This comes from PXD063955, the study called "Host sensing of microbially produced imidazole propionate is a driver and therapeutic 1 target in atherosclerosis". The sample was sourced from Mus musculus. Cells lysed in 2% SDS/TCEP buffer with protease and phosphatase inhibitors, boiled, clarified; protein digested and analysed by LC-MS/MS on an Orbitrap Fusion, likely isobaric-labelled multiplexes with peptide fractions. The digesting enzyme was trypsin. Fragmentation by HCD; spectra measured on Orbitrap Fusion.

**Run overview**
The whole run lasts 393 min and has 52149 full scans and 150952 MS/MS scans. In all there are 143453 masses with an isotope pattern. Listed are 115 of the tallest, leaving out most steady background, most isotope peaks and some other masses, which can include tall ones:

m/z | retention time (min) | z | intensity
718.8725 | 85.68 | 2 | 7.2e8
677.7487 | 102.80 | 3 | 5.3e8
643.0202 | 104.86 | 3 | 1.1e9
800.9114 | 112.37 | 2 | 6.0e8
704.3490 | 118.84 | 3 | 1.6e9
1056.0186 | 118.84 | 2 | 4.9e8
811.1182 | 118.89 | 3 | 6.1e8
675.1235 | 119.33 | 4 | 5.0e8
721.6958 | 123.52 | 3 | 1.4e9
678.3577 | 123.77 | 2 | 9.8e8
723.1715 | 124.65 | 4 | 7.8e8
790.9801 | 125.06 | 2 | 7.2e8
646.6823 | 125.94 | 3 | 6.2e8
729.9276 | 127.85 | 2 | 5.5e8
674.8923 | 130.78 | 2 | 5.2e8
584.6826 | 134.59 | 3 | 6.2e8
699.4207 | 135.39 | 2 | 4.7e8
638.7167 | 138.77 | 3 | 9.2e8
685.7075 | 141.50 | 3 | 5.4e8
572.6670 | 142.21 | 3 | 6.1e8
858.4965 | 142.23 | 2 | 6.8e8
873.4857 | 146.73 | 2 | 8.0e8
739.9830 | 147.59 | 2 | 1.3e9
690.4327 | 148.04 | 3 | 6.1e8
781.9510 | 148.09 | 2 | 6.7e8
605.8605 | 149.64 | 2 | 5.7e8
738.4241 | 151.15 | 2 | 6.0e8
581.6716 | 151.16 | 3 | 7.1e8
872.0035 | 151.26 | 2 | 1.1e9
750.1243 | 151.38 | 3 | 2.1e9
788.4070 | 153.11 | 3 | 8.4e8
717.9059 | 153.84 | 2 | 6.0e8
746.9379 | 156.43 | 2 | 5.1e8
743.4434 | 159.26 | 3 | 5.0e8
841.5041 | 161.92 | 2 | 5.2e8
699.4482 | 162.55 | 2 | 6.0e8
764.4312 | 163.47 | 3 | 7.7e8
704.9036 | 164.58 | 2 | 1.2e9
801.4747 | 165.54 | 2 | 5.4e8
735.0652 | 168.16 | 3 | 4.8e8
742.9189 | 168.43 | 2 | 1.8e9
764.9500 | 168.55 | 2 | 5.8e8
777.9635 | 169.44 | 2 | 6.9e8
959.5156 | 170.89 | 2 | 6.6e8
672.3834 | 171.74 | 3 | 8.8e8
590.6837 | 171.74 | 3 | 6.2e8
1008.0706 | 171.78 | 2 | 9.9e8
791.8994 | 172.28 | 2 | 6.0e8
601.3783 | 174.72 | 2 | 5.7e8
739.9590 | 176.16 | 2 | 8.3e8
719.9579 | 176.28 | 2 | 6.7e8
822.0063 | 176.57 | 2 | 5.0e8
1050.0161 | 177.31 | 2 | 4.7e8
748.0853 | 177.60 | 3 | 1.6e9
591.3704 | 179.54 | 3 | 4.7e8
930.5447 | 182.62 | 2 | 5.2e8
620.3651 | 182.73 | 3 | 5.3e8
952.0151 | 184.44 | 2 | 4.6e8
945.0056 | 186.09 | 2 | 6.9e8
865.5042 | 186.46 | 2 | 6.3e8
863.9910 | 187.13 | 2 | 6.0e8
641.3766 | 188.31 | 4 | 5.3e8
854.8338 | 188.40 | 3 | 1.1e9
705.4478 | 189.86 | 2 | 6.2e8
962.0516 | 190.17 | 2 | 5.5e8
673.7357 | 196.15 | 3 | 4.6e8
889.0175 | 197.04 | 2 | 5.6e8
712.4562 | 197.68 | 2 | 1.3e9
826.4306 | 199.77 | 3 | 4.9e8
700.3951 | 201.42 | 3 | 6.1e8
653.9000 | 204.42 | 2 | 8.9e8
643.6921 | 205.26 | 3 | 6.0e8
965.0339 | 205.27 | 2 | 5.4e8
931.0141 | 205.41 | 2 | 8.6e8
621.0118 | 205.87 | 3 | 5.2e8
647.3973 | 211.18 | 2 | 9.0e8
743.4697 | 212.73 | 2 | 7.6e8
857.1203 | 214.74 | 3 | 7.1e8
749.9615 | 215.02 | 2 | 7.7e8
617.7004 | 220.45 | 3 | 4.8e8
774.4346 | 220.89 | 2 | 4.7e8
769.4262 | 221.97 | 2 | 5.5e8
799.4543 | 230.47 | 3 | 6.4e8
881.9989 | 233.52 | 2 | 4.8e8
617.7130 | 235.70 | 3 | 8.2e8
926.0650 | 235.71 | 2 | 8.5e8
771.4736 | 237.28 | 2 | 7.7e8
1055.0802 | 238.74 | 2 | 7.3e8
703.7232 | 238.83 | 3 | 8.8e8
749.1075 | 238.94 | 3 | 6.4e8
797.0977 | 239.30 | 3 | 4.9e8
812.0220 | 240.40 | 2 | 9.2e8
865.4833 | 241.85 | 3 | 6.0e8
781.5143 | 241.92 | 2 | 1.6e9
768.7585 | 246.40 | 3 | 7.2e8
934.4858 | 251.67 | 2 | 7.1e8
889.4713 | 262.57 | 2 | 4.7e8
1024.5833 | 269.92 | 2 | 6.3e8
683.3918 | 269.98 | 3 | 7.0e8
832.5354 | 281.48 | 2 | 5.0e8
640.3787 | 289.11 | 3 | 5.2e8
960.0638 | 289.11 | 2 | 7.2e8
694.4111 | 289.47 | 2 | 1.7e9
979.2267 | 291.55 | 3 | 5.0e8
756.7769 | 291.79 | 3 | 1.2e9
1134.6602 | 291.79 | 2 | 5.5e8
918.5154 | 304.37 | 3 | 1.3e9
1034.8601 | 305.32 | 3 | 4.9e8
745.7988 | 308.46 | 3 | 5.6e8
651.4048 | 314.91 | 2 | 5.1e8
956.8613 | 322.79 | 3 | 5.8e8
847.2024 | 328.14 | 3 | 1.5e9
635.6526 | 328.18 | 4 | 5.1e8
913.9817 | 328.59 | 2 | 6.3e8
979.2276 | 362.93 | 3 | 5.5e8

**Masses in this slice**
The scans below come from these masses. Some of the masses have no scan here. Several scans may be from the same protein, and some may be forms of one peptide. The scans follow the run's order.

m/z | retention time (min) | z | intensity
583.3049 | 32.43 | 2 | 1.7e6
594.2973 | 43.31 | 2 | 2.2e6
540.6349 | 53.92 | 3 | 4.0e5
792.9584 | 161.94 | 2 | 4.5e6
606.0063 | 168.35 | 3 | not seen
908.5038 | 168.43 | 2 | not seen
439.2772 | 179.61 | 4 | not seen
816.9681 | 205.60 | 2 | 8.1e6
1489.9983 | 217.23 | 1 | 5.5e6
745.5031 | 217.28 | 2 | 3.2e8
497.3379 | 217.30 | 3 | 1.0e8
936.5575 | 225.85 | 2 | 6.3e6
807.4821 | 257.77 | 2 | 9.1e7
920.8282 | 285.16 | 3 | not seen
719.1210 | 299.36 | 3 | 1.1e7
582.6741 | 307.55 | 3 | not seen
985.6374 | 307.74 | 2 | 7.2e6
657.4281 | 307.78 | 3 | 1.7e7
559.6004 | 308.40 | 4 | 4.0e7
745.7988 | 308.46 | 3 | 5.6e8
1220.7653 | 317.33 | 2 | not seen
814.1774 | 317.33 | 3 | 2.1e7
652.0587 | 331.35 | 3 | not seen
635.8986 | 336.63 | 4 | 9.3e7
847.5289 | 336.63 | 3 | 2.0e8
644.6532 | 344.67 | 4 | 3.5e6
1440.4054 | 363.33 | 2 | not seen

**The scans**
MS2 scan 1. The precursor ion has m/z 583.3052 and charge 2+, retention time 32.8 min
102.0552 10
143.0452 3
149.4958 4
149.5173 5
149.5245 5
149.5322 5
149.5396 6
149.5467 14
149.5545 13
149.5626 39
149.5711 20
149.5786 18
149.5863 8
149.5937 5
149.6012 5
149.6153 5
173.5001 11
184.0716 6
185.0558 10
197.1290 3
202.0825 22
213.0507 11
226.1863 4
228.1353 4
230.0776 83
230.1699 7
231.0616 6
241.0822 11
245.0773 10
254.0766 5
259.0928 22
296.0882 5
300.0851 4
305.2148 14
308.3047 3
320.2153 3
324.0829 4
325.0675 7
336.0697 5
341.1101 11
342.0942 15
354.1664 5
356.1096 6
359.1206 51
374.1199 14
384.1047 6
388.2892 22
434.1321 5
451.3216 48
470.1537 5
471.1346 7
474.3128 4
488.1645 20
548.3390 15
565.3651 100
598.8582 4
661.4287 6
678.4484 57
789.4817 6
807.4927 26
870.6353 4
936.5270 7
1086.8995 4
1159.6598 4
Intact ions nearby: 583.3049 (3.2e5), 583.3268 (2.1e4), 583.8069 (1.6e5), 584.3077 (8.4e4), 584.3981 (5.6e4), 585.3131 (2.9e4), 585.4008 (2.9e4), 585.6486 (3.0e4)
ID: NDEELNK[TMTpro] - 0.98
Labelled peaks: 102.0552 -> imm. E | 202.0825 -> a2 | 213.0507 -> b2-NH3 | 228.1353 -> internal LN | 230.0776 -> b2 | 241.0822 -> internal EE-H2O | 245.0773 -> internal DE | 259.0928 -> internal EE | 305.2148 -> cleaved tag | 341.1101 -> b3-H2O | 342.0942 -> b3-NH3 | 356.1096 -> internal DEE-H2O | 359.1206 -> b3 | 374.1199 -> internal DEE | 451.3216 -> y1 | 470.1537 -> b4-H2O | 471.1346 -> b4-NH3 | 488.1645 -> b4 | 548.3390 -> y2-NH3 | 565.3651 -> y2 | 661.4287 -> y3-NH3 | 678.4484 -> y3 | 789.4817 -> y4-H2O | 807.4927 -> y4 | 936.5270 -> y5

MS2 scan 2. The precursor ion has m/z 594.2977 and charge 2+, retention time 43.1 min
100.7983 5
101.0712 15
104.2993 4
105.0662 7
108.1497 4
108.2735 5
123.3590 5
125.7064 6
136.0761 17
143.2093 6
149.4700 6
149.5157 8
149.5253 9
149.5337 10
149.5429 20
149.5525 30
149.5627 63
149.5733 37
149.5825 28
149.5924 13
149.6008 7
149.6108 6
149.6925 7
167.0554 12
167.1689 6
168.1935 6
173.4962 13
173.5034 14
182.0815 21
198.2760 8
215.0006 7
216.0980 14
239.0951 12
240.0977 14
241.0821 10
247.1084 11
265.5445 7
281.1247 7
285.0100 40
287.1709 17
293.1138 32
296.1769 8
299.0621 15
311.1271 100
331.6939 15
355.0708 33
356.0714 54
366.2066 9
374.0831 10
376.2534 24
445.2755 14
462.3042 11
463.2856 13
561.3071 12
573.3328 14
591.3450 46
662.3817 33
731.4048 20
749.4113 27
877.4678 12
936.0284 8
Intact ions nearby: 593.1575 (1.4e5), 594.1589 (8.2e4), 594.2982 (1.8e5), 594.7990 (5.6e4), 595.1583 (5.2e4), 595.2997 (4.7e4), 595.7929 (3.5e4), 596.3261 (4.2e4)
ID: [TMTpro]-ASQASQEY - 0.99
Labelled peaks: 101.0712 -> imm. Q | 136.0761 -> imm. Y | 182.0815 -> y1 | 293.1138 -> y2-H2O | 311.1271 -> y2 | 376.2534 -> b1 | 445.2755 -> b2-H2O | 463.2856 -> b2 | 573.3328 -> b3-H2O | 591.3450 -> b3 | 662.3817 -> b4 | 731.4048 -> b5-H2O | 749.4113 -> b5 | 877.4678 -> b6

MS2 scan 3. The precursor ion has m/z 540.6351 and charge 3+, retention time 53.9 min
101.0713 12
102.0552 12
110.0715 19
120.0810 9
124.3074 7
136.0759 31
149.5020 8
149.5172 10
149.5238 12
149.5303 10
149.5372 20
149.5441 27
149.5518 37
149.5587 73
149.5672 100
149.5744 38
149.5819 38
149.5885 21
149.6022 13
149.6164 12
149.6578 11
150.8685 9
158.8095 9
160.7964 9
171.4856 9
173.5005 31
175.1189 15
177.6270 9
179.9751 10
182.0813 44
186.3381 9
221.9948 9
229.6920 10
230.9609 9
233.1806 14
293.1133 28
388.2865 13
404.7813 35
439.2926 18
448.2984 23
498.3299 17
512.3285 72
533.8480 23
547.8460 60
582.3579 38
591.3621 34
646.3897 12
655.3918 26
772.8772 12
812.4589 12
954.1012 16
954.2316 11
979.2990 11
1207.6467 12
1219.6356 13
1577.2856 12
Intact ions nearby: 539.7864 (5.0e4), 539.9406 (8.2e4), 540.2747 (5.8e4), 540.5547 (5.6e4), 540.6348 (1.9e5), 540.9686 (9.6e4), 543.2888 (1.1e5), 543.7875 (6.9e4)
ID: [TMTpro]-K[TMTpro]ASQASQEY - 0.99
Labelled peaks: 101.0713 -> imm. Q | 102.0552 -> imm. E | 136.0759 -> imm. Y | 182.0813 -> y1 | 293.1133 -> y2-H2O | 404.7813 -> b2++ | 439.2926 -> b3-H2O++ | 448.2984 -> b3++ | 512.3285 -> b4++ | 547.8460 -> b5++ | 582.3579 -> b6-H2O++ | 591.3621 -> b6++ | 646.3897 -> b7-H2O++ | 655.3918 -> b7++

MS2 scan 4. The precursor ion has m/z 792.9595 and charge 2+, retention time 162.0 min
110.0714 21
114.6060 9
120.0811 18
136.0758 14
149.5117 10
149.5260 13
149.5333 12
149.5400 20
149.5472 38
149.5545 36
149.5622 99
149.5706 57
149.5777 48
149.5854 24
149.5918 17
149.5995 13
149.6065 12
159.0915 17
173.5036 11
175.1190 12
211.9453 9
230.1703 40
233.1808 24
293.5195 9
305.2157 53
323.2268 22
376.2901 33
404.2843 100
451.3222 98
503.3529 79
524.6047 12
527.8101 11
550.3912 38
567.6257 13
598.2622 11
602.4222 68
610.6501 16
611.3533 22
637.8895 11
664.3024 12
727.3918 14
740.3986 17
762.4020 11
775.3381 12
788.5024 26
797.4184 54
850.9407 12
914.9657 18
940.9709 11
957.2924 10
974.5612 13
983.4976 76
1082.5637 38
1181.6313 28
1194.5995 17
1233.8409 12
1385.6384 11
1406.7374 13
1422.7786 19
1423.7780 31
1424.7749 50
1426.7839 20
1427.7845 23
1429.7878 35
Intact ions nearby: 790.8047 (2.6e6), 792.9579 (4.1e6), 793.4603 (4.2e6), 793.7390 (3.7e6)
ID: [TMTpro]-VVVWGEC[Carbamidomethyl]K[TMTpro] - 0.99
Labelled peaks: 159.0915 -> imm. W | 305.2157 -> cleaved tag | 376.2901 -> a1 | 404.2843 -> b1 | 451.3222 -> y1 | 503.3529 -> b2 | 602.4222 -> b3 | 611.3533 -> y2 | 740.3986 -> y3 | 788.5024 -> b4 | 797.4184 -> y4 | 974.5612 -> b6 | 983.4976 -> y5 | 1082.5637 -> y6 | 1181.6313 -> y7

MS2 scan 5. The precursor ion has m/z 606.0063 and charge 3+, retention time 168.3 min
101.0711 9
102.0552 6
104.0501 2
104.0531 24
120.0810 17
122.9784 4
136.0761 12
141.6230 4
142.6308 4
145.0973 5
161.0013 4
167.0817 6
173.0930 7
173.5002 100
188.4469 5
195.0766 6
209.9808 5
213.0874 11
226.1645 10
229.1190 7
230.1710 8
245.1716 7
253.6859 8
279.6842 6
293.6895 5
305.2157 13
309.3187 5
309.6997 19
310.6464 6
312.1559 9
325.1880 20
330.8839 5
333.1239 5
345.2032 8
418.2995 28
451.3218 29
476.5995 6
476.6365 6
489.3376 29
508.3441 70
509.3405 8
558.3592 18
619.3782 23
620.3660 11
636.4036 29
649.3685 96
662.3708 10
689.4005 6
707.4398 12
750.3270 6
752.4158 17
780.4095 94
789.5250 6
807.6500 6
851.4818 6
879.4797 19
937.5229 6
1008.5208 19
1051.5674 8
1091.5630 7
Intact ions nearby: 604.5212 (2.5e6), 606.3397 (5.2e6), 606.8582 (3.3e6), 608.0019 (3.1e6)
ID: [TMTpro]-LAC[Carbamidomethyl]MVETAQGK[TMTpro] - 0.99
Labelled peaks: 101.0711 -> imm. Q | 102.0552 -> imm. E | 104.0531 -> imm. M | 145.0973 -> internal TA-CO | 173.0930 -> internal TA | 226.1645 -> y1++ | 229.1190 -> internal VE | 305.2157 -> cleaved tag | 418.2995 -> b1 | 451.3218 -> y1 | 489.3376 -> b2 | 508.3441 -> y2 | 619.3782 -> y3-NH3 | 636.4036 -> y3 | 649.3685 -> b3 | 707.4398 -> y4 | 752.4158 -> a4 | 780.4095 -> b4 | 851.4818 -> a5 | 879.4797 -> b5 | 937.5229 -> y6 | 1008.5208 -> b6 | 1091.5630 -> b7-H2O

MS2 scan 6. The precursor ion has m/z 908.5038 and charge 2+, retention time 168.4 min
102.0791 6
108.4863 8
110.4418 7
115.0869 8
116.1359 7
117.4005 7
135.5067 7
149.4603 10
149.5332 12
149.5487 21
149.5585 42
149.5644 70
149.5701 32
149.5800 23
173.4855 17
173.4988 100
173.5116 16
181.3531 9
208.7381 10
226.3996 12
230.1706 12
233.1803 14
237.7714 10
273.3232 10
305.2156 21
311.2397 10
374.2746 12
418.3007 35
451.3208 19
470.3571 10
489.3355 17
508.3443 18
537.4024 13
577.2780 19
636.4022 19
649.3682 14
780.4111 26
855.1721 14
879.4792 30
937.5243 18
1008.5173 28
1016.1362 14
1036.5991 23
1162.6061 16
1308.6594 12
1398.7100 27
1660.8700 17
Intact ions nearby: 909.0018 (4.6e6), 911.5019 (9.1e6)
The same neutral mass as scan 5, in a different charge state and at about the same time. The peaks in common include that scan's b3, b4, b5, b6, y1, y2, y3 and y6.
ID: [TMTpro]-LAC[Carbamidomethyl]MVETAQGK[TMTpro] - 0.99
Labelled peaks: 305.2156 -> cleaved tag | 418.3007 -> b1 | 451.3208 -> y1 | 489.3355 -> b2 | 508.3443 -> y2 | 636.4022 -> y3 | 649.3682 -> b3 | 780.4111 -> b4 | 879.4792 -> b5 | 937.5243 -> y6 | 1008.5173 -> b6 | 1036.5991 -> y7 | 1162.6061 -> b8-H2O | 1308.6594 -> b9 | 1398.7100 -> y10

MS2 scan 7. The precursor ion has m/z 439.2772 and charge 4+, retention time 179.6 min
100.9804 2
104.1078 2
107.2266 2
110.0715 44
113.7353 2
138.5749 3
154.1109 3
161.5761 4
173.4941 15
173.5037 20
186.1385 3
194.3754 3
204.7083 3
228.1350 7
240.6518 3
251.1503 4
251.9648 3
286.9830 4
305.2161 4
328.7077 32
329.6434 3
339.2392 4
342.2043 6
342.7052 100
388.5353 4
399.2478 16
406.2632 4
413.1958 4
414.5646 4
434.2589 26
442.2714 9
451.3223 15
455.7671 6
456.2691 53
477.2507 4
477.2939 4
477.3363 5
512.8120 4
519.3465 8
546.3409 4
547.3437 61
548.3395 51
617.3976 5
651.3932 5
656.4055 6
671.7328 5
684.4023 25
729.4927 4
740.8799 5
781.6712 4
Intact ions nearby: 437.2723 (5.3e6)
ID: no peptide assigned

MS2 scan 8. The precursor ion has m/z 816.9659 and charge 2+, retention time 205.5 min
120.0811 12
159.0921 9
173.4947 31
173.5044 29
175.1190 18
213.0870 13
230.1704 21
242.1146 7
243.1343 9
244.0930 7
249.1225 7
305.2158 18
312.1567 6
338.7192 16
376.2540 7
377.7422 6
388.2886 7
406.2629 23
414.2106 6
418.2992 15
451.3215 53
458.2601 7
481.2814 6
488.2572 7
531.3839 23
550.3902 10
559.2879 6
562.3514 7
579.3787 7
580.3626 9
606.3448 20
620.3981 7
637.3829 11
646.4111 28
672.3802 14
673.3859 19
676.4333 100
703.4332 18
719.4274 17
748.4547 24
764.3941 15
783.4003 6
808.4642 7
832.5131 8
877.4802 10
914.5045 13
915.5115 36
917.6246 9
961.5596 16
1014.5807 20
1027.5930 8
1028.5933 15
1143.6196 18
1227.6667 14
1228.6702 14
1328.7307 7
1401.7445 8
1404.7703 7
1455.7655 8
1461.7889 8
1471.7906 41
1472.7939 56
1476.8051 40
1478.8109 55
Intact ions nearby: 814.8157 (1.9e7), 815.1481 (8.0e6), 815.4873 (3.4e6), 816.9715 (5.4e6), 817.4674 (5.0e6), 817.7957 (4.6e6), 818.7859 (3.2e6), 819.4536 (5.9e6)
ID: [TMTpro]-TAEILELAGNAAR - 0.99
Labelled peaks: 175.1190 -> y1 | 305.2158 -> cleaved tag | 406.2629 -> b1 | 414.2106 -> y4-NH3 | 488.2572 -> y5 | 559.2879 -> y6 | 606.3448 -> b3 | 672.3802 -> y7 | 719.4274 -> b4 | 783.4003 -> y8-H2O | 808.4642 -> prec-NH3++ | 832.5131 -> b5 | 914.5045 -> y9 | 961.5596 -> b6 | 1027.5930 -> y10 | 1227.6667 -> y12 | 1228.6702 -> y12 iso1

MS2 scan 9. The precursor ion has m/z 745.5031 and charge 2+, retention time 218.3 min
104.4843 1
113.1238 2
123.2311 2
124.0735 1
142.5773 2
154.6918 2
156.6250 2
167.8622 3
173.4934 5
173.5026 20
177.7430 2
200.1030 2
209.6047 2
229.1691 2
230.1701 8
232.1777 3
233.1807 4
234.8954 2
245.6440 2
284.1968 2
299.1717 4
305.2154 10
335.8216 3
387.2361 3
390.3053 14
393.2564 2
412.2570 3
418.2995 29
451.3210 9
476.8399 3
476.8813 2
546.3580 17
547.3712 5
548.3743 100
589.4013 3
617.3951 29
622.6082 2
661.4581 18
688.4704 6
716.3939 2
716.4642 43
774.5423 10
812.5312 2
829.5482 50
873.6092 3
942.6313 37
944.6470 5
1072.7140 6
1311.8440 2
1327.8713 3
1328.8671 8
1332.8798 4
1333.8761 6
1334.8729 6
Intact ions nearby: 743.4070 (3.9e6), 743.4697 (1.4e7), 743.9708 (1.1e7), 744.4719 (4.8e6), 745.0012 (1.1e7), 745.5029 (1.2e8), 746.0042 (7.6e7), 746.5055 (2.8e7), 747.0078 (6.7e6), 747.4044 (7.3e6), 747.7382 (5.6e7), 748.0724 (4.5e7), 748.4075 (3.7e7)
ID: [TMTpro]-IQAVLLPK[TMTpro] - 0.99
Labelled peaks: 200.1030 -> internal QA | 284.1968 -> internal AVL | 299.1717 -> internal QAV | 305.2154 -> cleaved tag | 390.3053 -> a1 | 412.2570 -> internal QAVL | 418.2995 -> b1 | 451.3210 -> y1 | 546.3580 -> b2 | 548.3743 -> y2 | 589.4013 -> a3 | 617.3951 -> b3 | 661.4581 -> y3 | 688.4704 -> a4 | 716.4642 -> b4 | 774.5423 -> y4 | 829.5482 -> b5 | 873.6092 -> y5 | 942.6313 -> b6 | 944.6470 -> y6 | 1072.7140 -> y7

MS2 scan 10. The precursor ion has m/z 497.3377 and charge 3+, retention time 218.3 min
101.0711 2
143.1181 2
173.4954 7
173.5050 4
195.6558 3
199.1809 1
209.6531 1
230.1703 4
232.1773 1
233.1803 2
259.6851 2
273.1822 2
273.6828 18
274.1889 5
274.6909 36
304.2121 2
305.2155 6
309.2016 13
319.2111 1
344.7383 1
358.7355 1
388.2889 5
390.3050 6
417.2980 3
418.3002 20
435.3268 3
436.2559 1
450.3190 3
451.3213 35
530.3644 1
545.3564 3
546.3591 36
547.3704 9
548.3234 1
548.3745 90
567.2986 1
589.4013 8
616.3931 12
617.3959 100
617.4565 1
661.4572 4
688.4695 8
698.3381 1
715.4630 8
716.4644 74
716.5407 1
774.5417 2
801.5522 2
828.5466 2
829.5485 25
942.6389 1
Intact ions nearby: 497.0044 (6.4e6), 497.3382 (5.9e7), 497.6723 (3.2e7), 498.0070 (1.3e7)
Same neutral mass as scan 9, at another charge and at about the same time. The peaks in common include scan 9's b3, b4, b5, b6, y1, y2, y3 and y4.
ID: [TMTpro]-IQAVLLPK[TMTpro] - 0.99
Labelled peaks: 101.0711 -> imm. Q | 274.6909 -> y2++ | 305.2155 -> cleaved tag | 390.3050 -> a1 | 418.3002 -> b1 | 451.3213 -> y1 | 530.3644 -> y2-H2O | 546.3591 -> b2 | 548.3745 -> y2 | 589.4013 -> a3 | 617.3959 -> b3 | 661.4572 -> y3 | 688.4695 -> a4 | 716.4644 -> b4 | 774.5417 -> y4 | 801.5522 -> a5 | 829.5485 -> b5 | 942.6389 -> b6

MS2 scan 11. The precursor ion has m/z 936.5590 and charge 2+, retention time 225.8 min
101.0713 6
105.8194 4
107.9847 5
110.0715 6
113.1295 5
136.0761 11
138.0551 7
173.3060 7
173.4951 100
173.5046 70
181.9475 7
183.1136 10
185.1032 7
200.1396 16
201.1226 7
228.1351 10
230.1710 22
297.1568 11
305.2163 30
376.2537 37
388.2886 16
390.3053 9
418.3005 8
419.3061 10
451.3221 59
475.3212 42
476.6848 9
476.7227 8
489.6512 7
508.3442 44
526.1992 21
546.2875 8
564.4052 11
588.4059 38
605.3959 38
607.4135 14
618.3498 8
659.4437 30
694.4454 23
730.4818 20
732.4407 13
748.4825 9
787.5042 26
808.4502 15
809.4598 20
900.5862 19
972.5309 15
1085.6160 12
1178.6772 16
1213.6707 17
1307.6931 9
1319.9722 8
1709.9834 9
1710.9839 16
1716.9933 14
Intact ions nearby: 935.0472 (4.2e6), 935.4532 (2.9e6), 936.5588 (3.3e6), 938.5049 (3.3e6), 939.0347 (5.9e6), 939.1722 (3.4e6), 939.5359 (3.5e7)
ID: [TMTpro]-AVLAAGLYDSVGK[TMTpro] - 0.99
Labelled peaks: 136.0761 -> imm. Y | 305.2163 -> cleaved tag | 376.2537 -> b1 | 451.3221 -> y1 | 475.3212 -> b2 | 508.3442 -> y2 | 588.4059 -> b3 | 607.4135 -> y3 | 659.4437 -> b4 | 694.4454 -> y4 | 730.4818 -> b5 | 787.5042 -> b6 | 900.5862 -> b7 | 972.5309 -> y6 | 1085.6160 -> y7 | 1178.6772 -> b9 | 1213.6707 -> y9

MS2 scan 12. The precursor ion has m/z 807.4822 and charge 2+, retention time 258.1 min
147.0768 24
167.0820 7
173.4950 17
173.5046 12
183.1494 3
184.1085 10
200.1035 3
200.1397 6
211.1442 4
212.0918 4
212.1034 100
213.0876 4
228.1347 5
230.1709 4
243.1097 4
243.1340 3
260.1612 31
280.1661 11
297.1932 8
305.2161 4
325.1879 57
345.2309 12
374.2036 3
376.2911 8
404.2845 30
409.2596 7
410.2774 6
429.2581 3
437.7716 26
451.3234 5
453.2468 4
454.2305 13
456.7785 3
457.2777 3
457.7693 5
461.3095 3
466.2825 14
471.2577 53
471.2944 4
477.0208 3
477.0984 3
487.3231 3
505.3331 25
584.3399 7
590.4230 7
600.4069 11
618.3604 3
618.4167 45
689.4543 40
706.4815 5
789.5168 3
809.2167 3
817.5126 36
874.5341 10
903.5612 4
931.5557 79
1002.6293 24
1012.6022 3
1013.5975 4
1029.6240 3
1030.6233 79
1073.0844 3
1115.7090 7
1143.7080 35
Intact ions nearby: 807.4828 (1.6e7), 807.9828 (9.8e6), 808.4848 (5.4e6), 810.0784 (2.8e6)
ID: [TMTpro]-VTIAQGGVLPNIQ - 0.99
Labelled peaks: 147.0768 -> y1 | 183.1494 -> internal LP-CO | 184.1085 -> internal PN-CO | 200.1035 -> internal AQ | 200.1397 -> internal NI-CO | 211.1442 -> internal LP | 212.1034 -> internal PN | 228.1347 -> internal NI | 243.1097 -> internal QGG | 243.1340 -> y2-NH3 | 260.1612 -> y2 | 305.2161 -> cleaved tag | 325.1879 -> internal LPN | 374.2036 -> y3 | 376.2911 -> a1 | 404.2845 -> b1 | 453.2468 -> y4-H2O | 454.2305 -> y4-NH3 | 471.2577 -> y4 | 487.3231 -> b2-H2O | 505.3331 -> b2 | 584.3399 -> y5 | 590.4230 -> a3 | 600.4069 -> b3-H2O | 618.4167 -> b3 | 689.4543 -> b4 | 789.5168 -> a5 | 817.5126 -> b5 | 874.5341 -> b6 | 903.5612 -> a7 | 931.5557 -> b7 | 1002.6293 -> a8 | 1013.5975 -> b8-NH3 | 1030.6233 -> b8 | 1115.7090 -> a9 | 1143.7080 -> b9

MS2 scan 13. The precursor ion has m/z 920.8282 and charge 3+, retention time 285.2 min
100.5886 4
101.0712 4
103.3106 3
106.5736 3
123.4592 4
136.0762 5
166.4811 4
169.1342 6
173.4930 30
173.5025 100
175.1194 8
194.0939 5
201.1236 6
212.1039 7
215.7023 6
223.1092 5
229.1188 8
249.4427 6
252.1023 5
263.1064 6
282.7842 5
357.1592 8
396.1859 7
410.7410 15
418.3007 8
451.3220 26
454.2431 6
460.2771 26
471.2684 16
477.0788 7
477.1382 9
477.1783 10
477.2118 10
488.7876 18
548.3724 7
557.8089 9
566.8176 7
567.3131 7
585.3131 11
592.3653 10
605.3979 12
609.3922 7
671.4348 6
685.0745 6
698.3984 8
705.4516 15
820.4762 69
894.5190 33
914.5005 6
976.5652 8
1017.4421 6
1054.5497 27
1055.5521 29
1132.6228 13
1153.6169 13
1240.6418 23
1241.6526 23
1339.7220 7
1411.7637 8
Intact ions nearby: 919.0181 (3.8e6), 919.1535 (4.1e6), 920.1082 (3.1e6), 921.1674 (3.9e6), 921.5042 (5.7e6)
ID: [TMTpro]-SSILDVGSSVTAVSVC[Carbamidomethyl]PVLNPAQR - 0.90
Labelled peaks: 101.0712 -> imm. Q | 175.1194 -> y1 | 357.1592 -> internal VC[Carbamidomethyl]P | 454.2431 -> y4-NH3 | 471.2684 -> y4 | 585.3131 -> y5 | 592.3653 -> b3 | 698.3984 -> y6 | 705.4516 -> b4 | 820.4762 -> b5 | 894.5190 -> y8 | 976.5652 -> b7 | 1054.5497 -> y9 | 1055.5521 -> y9 iso1 | 1132.6228 -> b9-H2O | 1153.6169 -> y10 | 1240.6418 -> y11 | 1241.6526 -> y11 iso1 | 1339.7220 -> y12

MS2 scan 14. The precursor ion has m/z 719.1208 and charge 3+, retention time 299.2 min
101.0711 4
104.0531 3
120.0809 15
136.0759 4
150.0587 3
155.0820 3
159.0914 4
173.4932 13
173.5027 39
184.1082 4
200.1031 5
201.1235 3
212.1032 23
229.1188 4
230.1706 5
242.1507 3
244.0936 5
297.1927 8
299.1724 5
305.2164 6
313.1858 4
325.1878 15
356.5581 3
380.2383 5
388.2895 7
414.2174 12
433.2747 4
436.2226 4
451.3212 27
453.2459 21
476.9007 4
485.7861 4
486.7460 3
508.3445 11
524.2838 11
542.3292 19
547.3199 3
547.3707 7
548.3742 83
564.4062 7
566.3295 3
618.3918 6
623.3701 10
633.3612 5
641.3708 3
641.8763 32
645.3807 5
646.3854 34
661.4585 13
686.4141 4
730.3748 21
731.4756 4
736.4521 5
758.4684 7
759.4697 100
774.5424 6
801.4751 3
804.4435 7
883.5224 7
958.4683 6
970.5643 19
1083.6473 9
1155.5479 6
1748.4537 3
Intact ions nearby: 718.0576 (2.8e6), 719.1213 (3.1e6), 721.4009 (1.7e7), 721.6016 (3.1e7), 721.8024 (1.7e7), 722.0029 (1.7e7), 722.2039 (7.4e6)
Relative to scan 9, the neutral mass is about 665.35 Da heavier. Shared peaks include scan 9's y1, y2, y3 and y4. Moved by the same mass: that scan's b1 to 1083.6473 (b8 here).
ID: [TMTpro]-QGGVLPNIQAVLLPK[TMTpro] - 0.99
Labelled peaks: 101.0711 -> imm. Q | 184.1082 -> internal PN-CO | 200.1031 -> internal QA | 212.1032 -> internal PN | 242.1507 -> internal IQ | 299.1724 -> internal QAV | 305.2164 -> cleaved tag | 313.1858 -> internal IQA | 325.1878 -> internal LPN | 433.2747 -> b1 | 451.3212 -> y1 | 453.2459 -> internal PNIQ | 524.2838 -> internal PNIQA | 547.3199 -> b3 | 548.3742 -> y2 | 618.3918 -> a4 | 646.3854 -> b4 | 661.4585 -> y3 | 731.4756 -> a5 | 759.4697 -> b5 | 774.5424 -> y4 | 970.5643 -> b7 | 1083.6473 -> b8

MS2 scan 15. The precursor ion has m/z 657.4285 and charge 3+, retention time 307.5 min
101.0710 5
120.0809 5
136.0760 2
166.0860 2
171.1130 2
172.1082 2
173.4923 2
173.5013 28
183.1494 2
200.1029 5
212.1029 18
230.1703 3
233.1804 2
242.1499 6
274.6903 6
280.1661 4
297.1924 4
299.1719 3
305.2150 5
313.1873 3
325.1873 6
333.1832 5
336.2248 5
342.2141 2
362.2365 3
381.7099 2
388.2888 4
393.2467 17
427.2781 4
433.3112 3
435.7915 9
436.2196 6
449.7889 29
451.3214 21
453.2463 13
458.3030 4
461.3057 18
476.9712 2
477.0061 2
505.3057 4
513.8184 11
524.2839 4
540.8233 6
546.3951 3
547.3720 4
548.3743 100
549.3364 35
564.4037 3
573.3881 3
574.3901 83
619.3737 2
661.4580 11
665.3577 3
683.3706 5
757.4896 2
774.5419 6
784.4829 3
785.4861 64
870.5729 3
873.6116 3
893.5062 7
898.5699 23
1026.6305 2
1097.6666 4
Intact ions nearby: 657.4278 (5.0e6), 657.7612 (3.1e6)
Relative to scan 14, this peptide measures about 185.08 Da lighter. Recurring here: scan 14's y1, y2, y3 and y4. Moved by the same mass: scan 14's b3 to 362.2365 (b1 here), b4 to 461.3057 (b2 here), b5 to 574.3901 (b3 here), b7 to 785.4861 (b5 here), b8 to 898.5699 (b6 here).
ID: [TMTpro]-GVLPNIQAVLLPK[TMTpro] - 0.99
Labelled peaks: 101.0710 -> imm. Q | 171.1130 -> internal AV | 172.1082 -> internal QA-CO | 200.1029 -> internal QA | 212.1029 -> internal PN | 242.1499 -> internal IQ | 274.6903 -> y2++ | 299.1719 -> internal QAV | 305.2150 -> cleaved tag | 313.1873 -> internal IQA | 325.1873 -> internal LPN | 362.2365 -> b1 | 433.3112 -> a2 | 451.3214 -> y1 | 453.2463 -> internal PNIQ | 461.3057 -> b2 | 524.2839 -> internal PNIQA | 546.3951 -> a3 | 548.3743 -> y2 | 574.3901 -> b3 | 661.4580 -> y3 | 757.4896 -> a5 | 774.5419 -> y4 | 785.4861 -> b5 | 870.5729 -> a6 | 873.6116 -> y5 | 898.5699 -> b6 | 1026.6305 -> b7 | 1097.6666 -> b8

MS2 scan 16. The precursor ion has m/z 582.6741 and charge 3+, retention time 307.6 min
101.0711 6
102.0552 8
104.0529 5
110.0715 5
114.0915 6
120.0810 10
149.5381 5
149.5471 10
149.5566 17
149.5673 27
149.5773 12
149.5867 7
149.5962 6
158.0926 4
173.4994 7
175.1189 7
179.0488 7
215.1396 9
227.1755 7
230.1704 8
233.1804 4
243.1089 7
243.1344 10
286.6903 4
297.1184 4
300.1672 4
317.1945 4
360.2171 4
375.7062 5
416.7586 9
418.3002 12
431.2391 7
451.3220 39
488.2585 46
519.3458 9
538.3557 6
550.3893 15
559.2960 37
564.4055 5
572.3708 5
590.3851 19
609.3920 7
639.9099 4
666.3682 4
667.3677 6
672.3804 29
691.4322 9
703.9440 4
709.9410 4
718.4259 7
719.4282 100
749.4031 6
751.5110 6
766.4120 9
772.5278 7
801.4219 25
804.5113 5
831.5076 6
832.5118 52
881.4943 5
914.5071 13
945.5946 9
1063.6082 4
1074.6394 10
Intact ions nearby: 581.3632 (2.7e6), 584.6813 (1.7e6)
Compared with scan 8, the neutral mass is about 113.08 Da heavier. Shared peaks include scan 8's y1, y5, y6, y7 and y9. Shifted by that mass: scan 8's b1 to 519.3458 (b2 here), b3 to 719.4282 (b4 here), b4 to 832.5118 (b5 here), b5 to 945.5946 (b6 here), b6 to 1074.6394 (b7 here).
ID: [TMTpro]-LTAEILELAGNAAR - 0.99
Labelled peaks: 102.0552 -> imm. E | 158.0926 -> y1-NH3 | 175.1189 -> y1 | 215.1396 -> internal EI-CO | 227.1755 -> internal IL | 243.1089 -> internal AGN | 243.1344 -> internal EI | 300.1672 -> y3-NH3 | 317.1945 -> y3 | 418.3002 -> b1 | 431.2391 -> y4 | 488.2585 -> y5 | 519.3458 -> b2 | 559.2960 -> y6 | 572.3708 -> b3-H2O | 590.3851 -> b3 | 672.3804 -> y7 | 691.4322 -> a4 | 719.4282 -> b4 | 801.4219 -> y8 | 804.5113 -> a5 | 832.5118 -> b5 | 914.5071 -> y9 | 945.5946 -> b6 | 1074.6394 -> b7

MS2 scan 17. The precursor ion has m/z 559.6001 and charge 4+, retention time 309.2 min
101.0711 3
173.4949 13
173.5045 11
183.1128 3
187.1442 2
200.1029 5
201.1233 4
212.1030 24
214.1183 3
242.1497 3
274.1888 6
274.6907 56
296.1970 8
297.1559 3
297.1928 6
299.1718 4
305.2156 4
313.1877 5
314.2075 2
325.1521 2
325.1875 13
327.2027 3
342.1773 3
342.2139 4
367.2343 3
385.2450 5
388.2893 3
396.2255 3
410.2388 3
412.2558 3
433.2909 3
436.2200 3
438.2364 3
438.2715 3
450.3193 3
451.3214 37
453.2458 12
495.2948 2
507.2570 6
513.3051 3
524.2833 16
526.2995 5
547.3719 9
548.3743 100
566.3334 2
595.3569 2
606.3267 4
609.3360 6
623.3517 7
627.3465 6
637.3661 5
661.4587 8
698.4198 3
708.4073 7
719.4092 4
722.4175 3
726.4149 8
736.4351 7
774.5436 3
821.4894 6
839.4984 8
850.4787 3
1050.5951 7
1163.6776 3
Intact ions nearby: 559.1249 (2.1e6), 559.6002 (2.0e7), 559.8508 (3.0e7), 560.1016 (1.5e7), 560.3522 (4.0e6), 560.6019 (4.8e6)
Compared with scan 14, this peptide measures about 80.03 Da heavier. The peaks in common include that scan's y1, y2, y3 and y4. Moved by the same mass: that scan's b1 to 513.3051 (b5 here), b3 to 627.3465 (b7 here), b4 to 726.4149 (b8 here), b5 to 839.4984 (b9 here), b7 to 1050.5951 (b11 here).
ID: VTIAQGGVLPNIQAVLLPK[TMTpro] - 0.99
Labelled peaks: 101.0711 -> imm. Q | 183.1128 -> b2-H2O | 200.1029 -> internal AQ | 201.1233 -> b2 | 212.1030 -> internal PN | 214.1183 -> internal GGV | 242.1497 -> internal IQ | 274.6907 -> y2++ | 296.1970 -> b3-H2O | 299.1718 -> internal QAV | 305.2156 -> cleaved tag | 313.1877 -> internal IAQ | 314.2075 -> b3 | 325.1875 -> internal LPN | 327.2027 -> internal GGVL | 342.1773 -> internal QGGV | 367.2343 -> b4-H2O | 385.2450 -> b4 | 412.2558 -> internal IQAV | 438.2715 -> internal LPNI | 451.3214 -> y1 | 453.2458 -> internal PNIQ | 495.2948 -> b5-H2O | 513.3051 -> b5 | 524.2833 -> internal PNIQA | 548.3743 -> y2 | 609.3360 -> b7-H2O | 623.3517 -> internal PNIQAV | 627.3465 -> b7 | 661.4587 -> y3 | 698.4198 -> a8 | 708.4073 -> b8-H2O | 726.4149 -> b8 | 774.5436 -> y4 | 821.4894 -> b9-H2O | 839.4984 -> b9 | 1050.5951 -> b11 | 1163.6776 -> b12

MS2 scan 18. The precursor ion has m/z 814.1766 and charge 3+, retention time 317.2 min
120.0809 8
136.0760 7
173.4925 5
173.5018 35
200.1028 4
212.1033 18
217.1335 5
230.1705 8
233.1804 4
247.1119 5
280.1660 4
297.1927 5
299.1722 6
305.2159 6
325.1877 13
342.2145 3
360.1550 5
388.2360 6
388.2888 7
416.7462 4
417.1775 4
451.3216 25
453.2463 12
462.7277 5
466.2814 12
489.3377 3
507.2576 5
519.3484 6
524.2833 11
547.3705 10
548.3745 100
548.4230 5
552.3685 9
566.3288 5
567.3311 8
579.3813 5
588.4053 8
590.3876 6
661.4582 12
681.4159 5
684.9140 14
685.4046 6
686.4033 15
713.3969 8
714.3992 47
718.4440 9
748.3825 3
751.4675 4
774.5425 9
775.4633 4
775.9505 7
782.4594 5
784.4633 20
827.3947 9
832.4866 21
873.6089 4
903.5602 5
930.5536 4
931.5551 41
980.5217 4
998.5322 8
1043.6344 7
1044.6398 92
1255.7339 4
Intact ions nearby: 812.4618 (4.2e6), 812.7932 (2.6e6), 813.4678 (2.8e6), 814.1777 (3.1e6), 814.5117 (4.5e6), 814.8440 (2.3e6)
Relative to scan 17, this peptide measures about 205.14 Da heavier. The peaks in common include scan 17's y1, y2, y3 and y4. Shifted by that mass: scan 17's b3 to 519.3484 (b2 here), b4 to 590.3876 (b3 here), b5 to 718.4440 (b4 here), b7 to 832.4866 (b6 here), b8 to 931.5551 (b7 here).
ID: [TMTpro]-TIAQGGVLPNIQAVLLPK[TMTpro] - 0.99
Labelled peaks: 200.1028 -> internal AQ | 212.1033 -> internal PN | 299.1722 -> internal QAV | 305.2159 -> cleaved tag | 325.1877 -> internal LPN | 451.3216 -> y1 | 453.2463 -> internal PNIQ | 519.3484 -> b2 | 524.2833 -> internal PNIQA | 548.3745 -> y2 | 590.3876 -> b3 | 661.4582 -> y3 | 718.4440 -> b4 | 774.5425 -> y4 | 775.4633 -> b5 | 832.4866 -> b6 | 873.6089 -> y5 | 903.5602 -> a7 | 931.5551 -> b7 | 1044.6398 -> b8 | 1255.7339 -> b10

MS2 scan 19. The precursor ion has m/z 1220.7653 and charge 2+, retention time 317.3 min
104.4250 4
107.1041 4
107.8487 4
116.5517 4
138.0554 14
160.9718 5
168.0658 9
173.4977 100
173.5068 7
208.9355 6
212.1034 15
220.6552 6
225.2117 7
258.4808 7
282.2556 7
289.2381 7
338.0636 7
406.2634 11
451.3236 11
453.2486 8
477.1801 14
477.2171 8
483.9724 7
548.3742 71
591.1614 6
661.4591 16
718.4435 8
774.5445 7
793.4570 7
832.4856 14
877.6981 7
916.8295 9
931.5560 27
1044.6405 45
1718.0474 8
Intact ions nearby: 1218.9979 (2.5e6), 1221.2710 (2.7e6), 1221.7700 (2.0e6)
The same neutral mass as scan 18, in a different charge state and at about the same time. The peaks in common include scan 18's b4, b6, b7, b8, y1, y2, y3 and y4.
ID: [TMTpro]-TIAQGGVLPNIQAVLLPK[TMTpro] - 0.99
Labelled peaks: 212.1034 -> internal PN | 406.2634 -> b1 | 451.3236 -> y1 | 453.2486 -> internal PNIQ | 548.3742 -> y2 | 661.4591 -> y3 | 718.4435 -> b4 | 774.5445 -> y4 | 832.4856 -> b6 | 931.5560 -> b7 | 1044.6405 -> b8

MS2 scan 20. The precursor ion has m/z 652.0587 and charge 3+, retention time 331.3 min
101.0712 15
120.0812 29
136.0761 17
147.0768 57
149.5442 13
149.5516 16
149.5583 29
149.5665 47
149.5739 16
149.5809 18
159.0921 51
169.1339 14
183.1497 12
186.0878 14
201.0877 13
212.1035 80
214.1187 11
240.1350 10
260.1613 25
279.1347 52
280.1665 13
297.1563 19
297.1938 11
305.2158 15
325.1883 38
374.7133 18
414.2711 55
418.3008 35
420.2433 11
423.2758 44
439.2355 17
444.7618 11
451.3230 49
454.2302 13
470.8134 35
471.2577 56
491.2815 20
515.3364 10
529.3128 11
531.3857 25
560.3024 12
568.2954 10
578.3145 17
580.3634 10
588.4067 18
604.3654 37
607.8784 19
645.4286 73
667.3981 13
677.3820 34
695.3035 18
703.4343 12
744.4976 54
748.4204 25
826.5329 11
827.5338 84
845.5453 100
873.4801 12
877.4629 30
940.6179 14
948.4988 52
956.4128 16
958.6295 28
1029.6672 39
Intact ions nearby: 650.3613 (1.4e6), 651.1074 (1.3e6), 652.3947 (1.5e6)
Compared with scan 12, this peptide measures about 340.20 Da heavier. The peaks in common include scan 12's y1, y2 and y4. Shifted by that mass: scan 12's b1 to 744.4976 (b5 here), b2 to 845.5453 (b6 here), b3 to 958.6295 (b7 here), b4 to 1029.6672 (b8 here).
ID: [TMTpro]-LLGGVTIAQGGVLPNIQ - 0.99
Labelled peaks: 101.0712 -> imm. Q | 147.0768 -> y1 | 214.1187 -> internal GGV | 260.1613 -> y2 | 305.2158 -> cleaved tag | 325.1883 -> internal LPN | 418.3008 -> b1 | 454.2302 -> y4-NH3 | 471.2577 -> y4 | 531.3857 -> b2 | 588.4067 -> b3 | 645.4286 -> b4 | 744.4976 -> b5 | 827.5338 -> b6-H2O | 845.5453 -> b6 | 940.6179 -> b7-H2O | 958.6295 -> b7 | 1029.6672 -> b8

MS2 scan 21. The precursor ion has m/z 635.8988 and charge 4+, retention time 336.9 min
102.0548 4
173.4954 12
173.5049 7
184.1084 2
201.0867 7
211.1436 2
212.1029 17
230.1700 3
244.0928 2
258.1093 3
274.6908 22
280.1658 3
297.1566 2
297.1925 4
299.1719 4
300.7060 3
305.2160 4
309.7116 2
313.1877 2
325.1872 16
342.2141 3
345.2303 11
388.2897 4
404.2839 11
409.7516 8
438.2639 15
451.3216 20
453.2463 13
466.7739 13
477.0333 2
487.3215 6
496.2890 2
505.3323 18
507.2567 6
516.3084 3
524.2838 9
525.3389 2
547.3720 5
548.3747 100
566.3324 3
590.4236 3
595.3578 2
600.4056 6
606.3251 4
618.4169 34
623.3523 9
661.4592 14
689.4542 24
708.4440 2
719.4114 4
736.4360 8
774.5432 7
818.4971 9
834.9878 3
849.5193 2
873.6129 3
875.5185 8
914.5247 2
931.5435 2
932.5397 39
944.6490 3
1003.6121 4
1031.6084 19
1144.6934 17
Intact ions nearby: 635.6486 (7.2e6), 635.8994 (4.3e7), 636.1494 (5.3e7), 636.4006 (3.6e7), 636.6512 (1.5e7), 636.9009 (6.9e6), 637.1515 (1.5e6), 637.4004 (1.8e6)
Against scan 17, this peptide measures about 305.19 Da heavier. Shared peaks include scan 17's y1, y2, y2++, y3 and y4. Moved by the same mass: scan 17's b5 to 818.4971, b7 to 932.5397, b8 to 1031.6084, b9 to 1144.6934.
ID: [TMTpro]-VTIAQ[Deamidated]GGVLPNIQAVLLPK[TMTpro] - 0.99
Labelled peaks: 184.1084 -> internal PN-CO | 201.0867 -> internal AQ[Deamidated] | 211.1436 -> internal LP | 212.1029 -> internal PN | 244.0928 -> internal Q[Deamidated]GG | 258.1093 -> internal AQ[Deamidated]G | 274.6908 -> y2++ | 299.1719 -> internal QAV | 305.2160 -> cleaved tag | 313.1877 -> internal IQA | 325.1872 -> internal LPN | 404.2839 -> b1 | 451.3216 -> y1 | 453.2463 -> internal PNIQ | 487.3215 -> b2-H2O | 505.3323 -> b2 | 524.2838 -> internal PNIQA | 548.3747 -> y2 | 590.4236 -> a3 | 600.4056 -> b3-H2O | 618.4169 -> b3 | 623.3523 -> internal PNIQAV | 661.4592 -> y3 | 689.4542 -> b4 | 774.5432 -> y4 | 818.4971 -> b5 | 873.6129 -> y5 | 875.5185 -> b6 | 914.5247 -> b7-H2O | 932.5397 -> b7 | 944.6490 -> y6 | 1003.6121 -> a8 | 1031.6084 -> b8 | 1144.6934 -> b9

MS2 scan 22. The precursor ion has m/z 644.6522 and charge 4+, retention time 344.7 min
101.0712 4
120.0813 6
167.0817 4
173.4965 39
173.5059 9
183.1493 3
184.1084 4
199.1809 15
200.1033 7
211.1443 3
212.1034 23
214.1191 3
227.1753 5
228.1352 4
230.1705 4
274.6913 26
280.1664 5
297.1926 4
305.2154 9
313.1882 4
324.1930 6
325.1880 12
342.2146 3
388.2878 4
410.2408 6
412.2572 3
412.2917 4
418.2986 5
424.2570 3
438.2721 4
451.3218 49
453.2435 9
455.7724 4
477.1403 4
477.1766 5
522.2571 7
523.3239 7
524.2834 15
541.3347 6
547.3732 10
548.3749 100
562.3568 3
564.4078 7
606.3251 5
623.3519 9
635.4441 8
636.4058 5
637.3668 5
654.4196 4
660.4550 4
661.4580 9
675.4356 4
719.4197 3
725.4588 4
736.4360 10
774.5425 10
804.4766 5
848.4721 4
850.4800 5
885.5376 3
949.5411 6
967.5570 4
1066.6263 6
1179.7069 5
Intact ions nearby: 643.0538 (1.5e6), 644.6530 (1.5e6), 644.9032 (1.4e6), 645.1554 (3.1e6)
Compared with scan 19, this peptide measures about 135.06 Da heavier. The peaks in common include that scan's y1, y2, y3 and y4. Moved by the same mass: that scan's b1 to 541.3347 (b6 here), b6 to 967.5570 (b11 here), b7 to 1066.6263 (b12 here), b8 to 1179.7069 (b13 here).
ID: LLGGVTIAQGGVLPNIQAVLLPK[TMTpro] - 0.99
Labelled peaks: 101.0712 -> imm. Q | 183.1493 -> internal LP-CO | 184.1084 -> internal PN-CO | 199.1809 -> a2 | 200.1033 -> internal AQ | 211.1443 -> internal LP | 212.1034 -> internal PN | 214.1191 -> internal GGV | 227.1753 -> b2 | 228.1352 -> internal NI | 274.6913 -> y2++ | 305.2154 -> cleaved tag | 313.1882 -> internal IAQ | 325.1880 -> internal LPN | 412.2572 -> internal IQAV | 424.2570 -> internal VLPN | 438.2721 -> internal LPNI | 451.3218 -> y1 | 453.2435 -> internal PNIQ | 523.3239 -> b6-H2O | 524.2834 -> internal PNIQA | 541.3347 -> b6 | 548.3749 -> y2 | 623.3519 -> internal PNIQAV | 636.4058 -> b7-H2O | 654.4196 -> b7 | 661.4580 -> y3 | 725.4588 -> b8 | 774.5425 -> y4 | 949.5411 -> b11-H2O | 967.5570 -> b11 | 1066.6263 -> b12 | 1179.7069 -> b13

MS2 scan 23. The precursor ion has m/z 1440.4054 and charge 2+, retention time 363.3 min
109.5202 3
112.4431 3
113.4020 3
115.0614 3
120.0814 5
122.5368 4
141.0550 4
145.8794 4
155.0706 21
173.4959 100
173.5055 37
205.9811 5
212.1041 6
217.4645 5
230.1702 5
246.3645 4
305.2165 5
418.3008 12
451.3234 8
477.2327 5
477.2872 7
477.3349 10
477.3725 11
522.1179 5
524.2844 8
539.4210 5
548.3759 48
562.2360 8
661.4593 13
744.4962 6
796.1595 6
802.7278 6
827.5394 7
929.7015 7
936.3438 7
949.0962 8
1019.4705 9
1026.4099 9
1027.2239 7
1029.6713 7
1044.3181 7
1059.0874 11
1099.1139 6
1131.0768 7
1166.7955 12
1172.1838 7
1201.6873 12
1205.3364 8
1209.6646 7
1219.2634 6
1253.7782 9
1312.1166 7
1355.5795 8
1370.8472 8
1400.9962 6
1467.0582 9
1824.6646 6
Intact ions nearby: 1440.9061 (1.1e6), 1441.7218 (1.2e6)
Compared with scan 22, this peptide measures about 304.22 Da heavier. Recurring here: that scan's y1, y2 and y3. Moved by the same mass: scan 22's b8 to 1029.6713, b12 to 1370.8472.
ID: [TMTpro]-LLGGVTIAQGGVLPNIQAVLLPK[TMTpro] - 0.90
Labelled peaks: 305.2165 -> cleaved tag | 418.3008 -> b1 | 451.3234 -> y1 | 524.2844 -> internal PNIQA | 548.3759 -> y2 | 661.4593 -> y3 | 744.4962 -> b5 | 827.5394 -> b6-H2O | 1029.6713 -> b8 | 1370.8472 -> b12

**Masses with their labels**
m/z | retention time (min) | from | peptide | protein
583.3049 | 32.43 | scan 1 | NDEELNK[TMTpro] | H2ax (or a close relative)
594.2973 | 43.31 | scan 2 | [TMTpro]-ASQASQEY | H2ax
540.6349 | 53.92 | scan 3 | [TMTpro]-K[TMTpro]ASQASQEY | H2ax
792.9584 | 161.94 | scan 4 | [TMTpro]-VVVWGEC[Carbamidomethyl]K[TMTpro] | Elp2
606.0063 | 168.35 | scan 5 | [TMTpro]-LAC[Carbamidomethyl]MVETAQGK[TMTpro] | Dhx29
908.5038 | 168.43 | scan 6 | [TMTpro]-LAC[Carbamidomethyl]MVETAQGK[TMTpro] | Dhx29
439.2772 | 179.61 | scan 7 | unknown | -
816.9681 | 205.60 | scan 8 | [TMTpro]-TAEILELAGNAAR | H2ax (or a close relative)
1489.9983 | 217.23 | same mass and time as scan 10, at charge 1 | [TMTpro]-IQAVLLPK[TMTpro] | H2ax (or a close relative)
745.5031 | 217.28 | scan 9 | [TMTpro]-IQAVLLPK[TMTpro] | H2ax (or a close relative)
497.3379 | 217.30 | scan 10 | [TMTpro]-IQAVLLPK[TMTpro] | H2ax (or a close relative)
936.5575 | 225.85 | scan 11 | [TMTpro]-AVLAAGLYDSVGK[TMTpro] | Dhx29
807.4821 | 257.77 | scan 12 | [TMTpro]-VTIAQGGVLPNIQ | H2ax (or a close relative)
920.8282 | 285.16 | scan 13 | [TMTpro]-SSILDVGSSVTAVSVC[Carbamidomethyl]PVLNPAQR | Elp2
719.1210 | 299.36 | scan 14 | [TMTpro]-QGGVLPNIQAVLLPK[TMTpro] | H2ax (or a close relative)
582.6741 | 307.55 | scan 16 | [TMTpro]-LTAEILELAGNAAR | H2ax (or a close relative)
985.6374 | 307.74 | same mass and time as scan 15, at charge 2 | [TMTpro]-GVLPNIQAVLLPK[TMTpro] | H2ax (or a close relative)
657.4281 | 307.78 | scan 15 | [TMTpro]-GVLPNIQAVLLPK[TMTpro] | H2ax (or a close relative)
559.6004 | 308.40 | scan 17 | VTIAQGGVLPNIQAVLLPK[TMTpro] | H2ax (or a close relative)
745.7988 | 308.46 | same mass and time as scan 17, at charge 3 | VTIAQGGVLPNIQAVLLPK[TMTpro] | H2ax (or a close relative)
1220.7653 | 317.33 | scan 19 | [TMTpro]-TIAQGGVLPNIQAVLLPK[TMTpro] | H2ax (or a close relative)
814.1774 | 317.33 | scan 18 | [TMTpro]-TIAQGGVLPNIQAVLLPK[TMTpro] | H2ax (or a close relative)
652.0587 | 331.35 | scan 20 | [TMTpro]-LLGGVTIAQGGVLPNIQ | H2ax (or a close relative)
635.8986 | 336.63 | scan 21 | [TMTpro]-VTIAQ[Deamidated]GGVLPNIQAVLLPK[TMTpro] | H2ax (or a close relative)
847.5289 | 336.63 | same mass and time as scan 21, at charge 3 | [TMTpro]-VTIAQ[Deamidated]GGVLPNIQAVLLPK[TMTpro] | H2ax (or a close relative)
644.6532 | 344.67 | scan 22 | LLGGVTIAQGGVLPNIQAVLLPK[TMTpro] | H2ax (or a close relative)
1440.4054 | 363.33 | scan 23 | [TMTpro]-LLGGVTIAQGGVLPNIQAVLLPK[TMTpro] | H2ax (or a close relative)

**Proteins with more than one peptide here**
- Scans 1, 2, 3, 8, 9, 10, 12, 14, 15, 16, 17, 18, 19, 20, 21, 22 and 23: 13 peptides of Histone H2AX (H2ax, P27661). These scans cover residues 59-72, 90-119 and 135-143 of its 143 residues. 11 of the peptides could also come from a close relative.
- Scans 4 and 13: 2 peptides of Elongator complex protein 2 (Elp2, Q91WG4). These scans cover residues 693-700 and 714-737 of its 831 residues.
- Scans 5, 6 and 11: 2 peptides of ATP-dependent RNA helicase DHX29 (Dhx29, Q6PGC1). These scans cover residues 1214-1226 and 1239-1249 of its 1365 residues.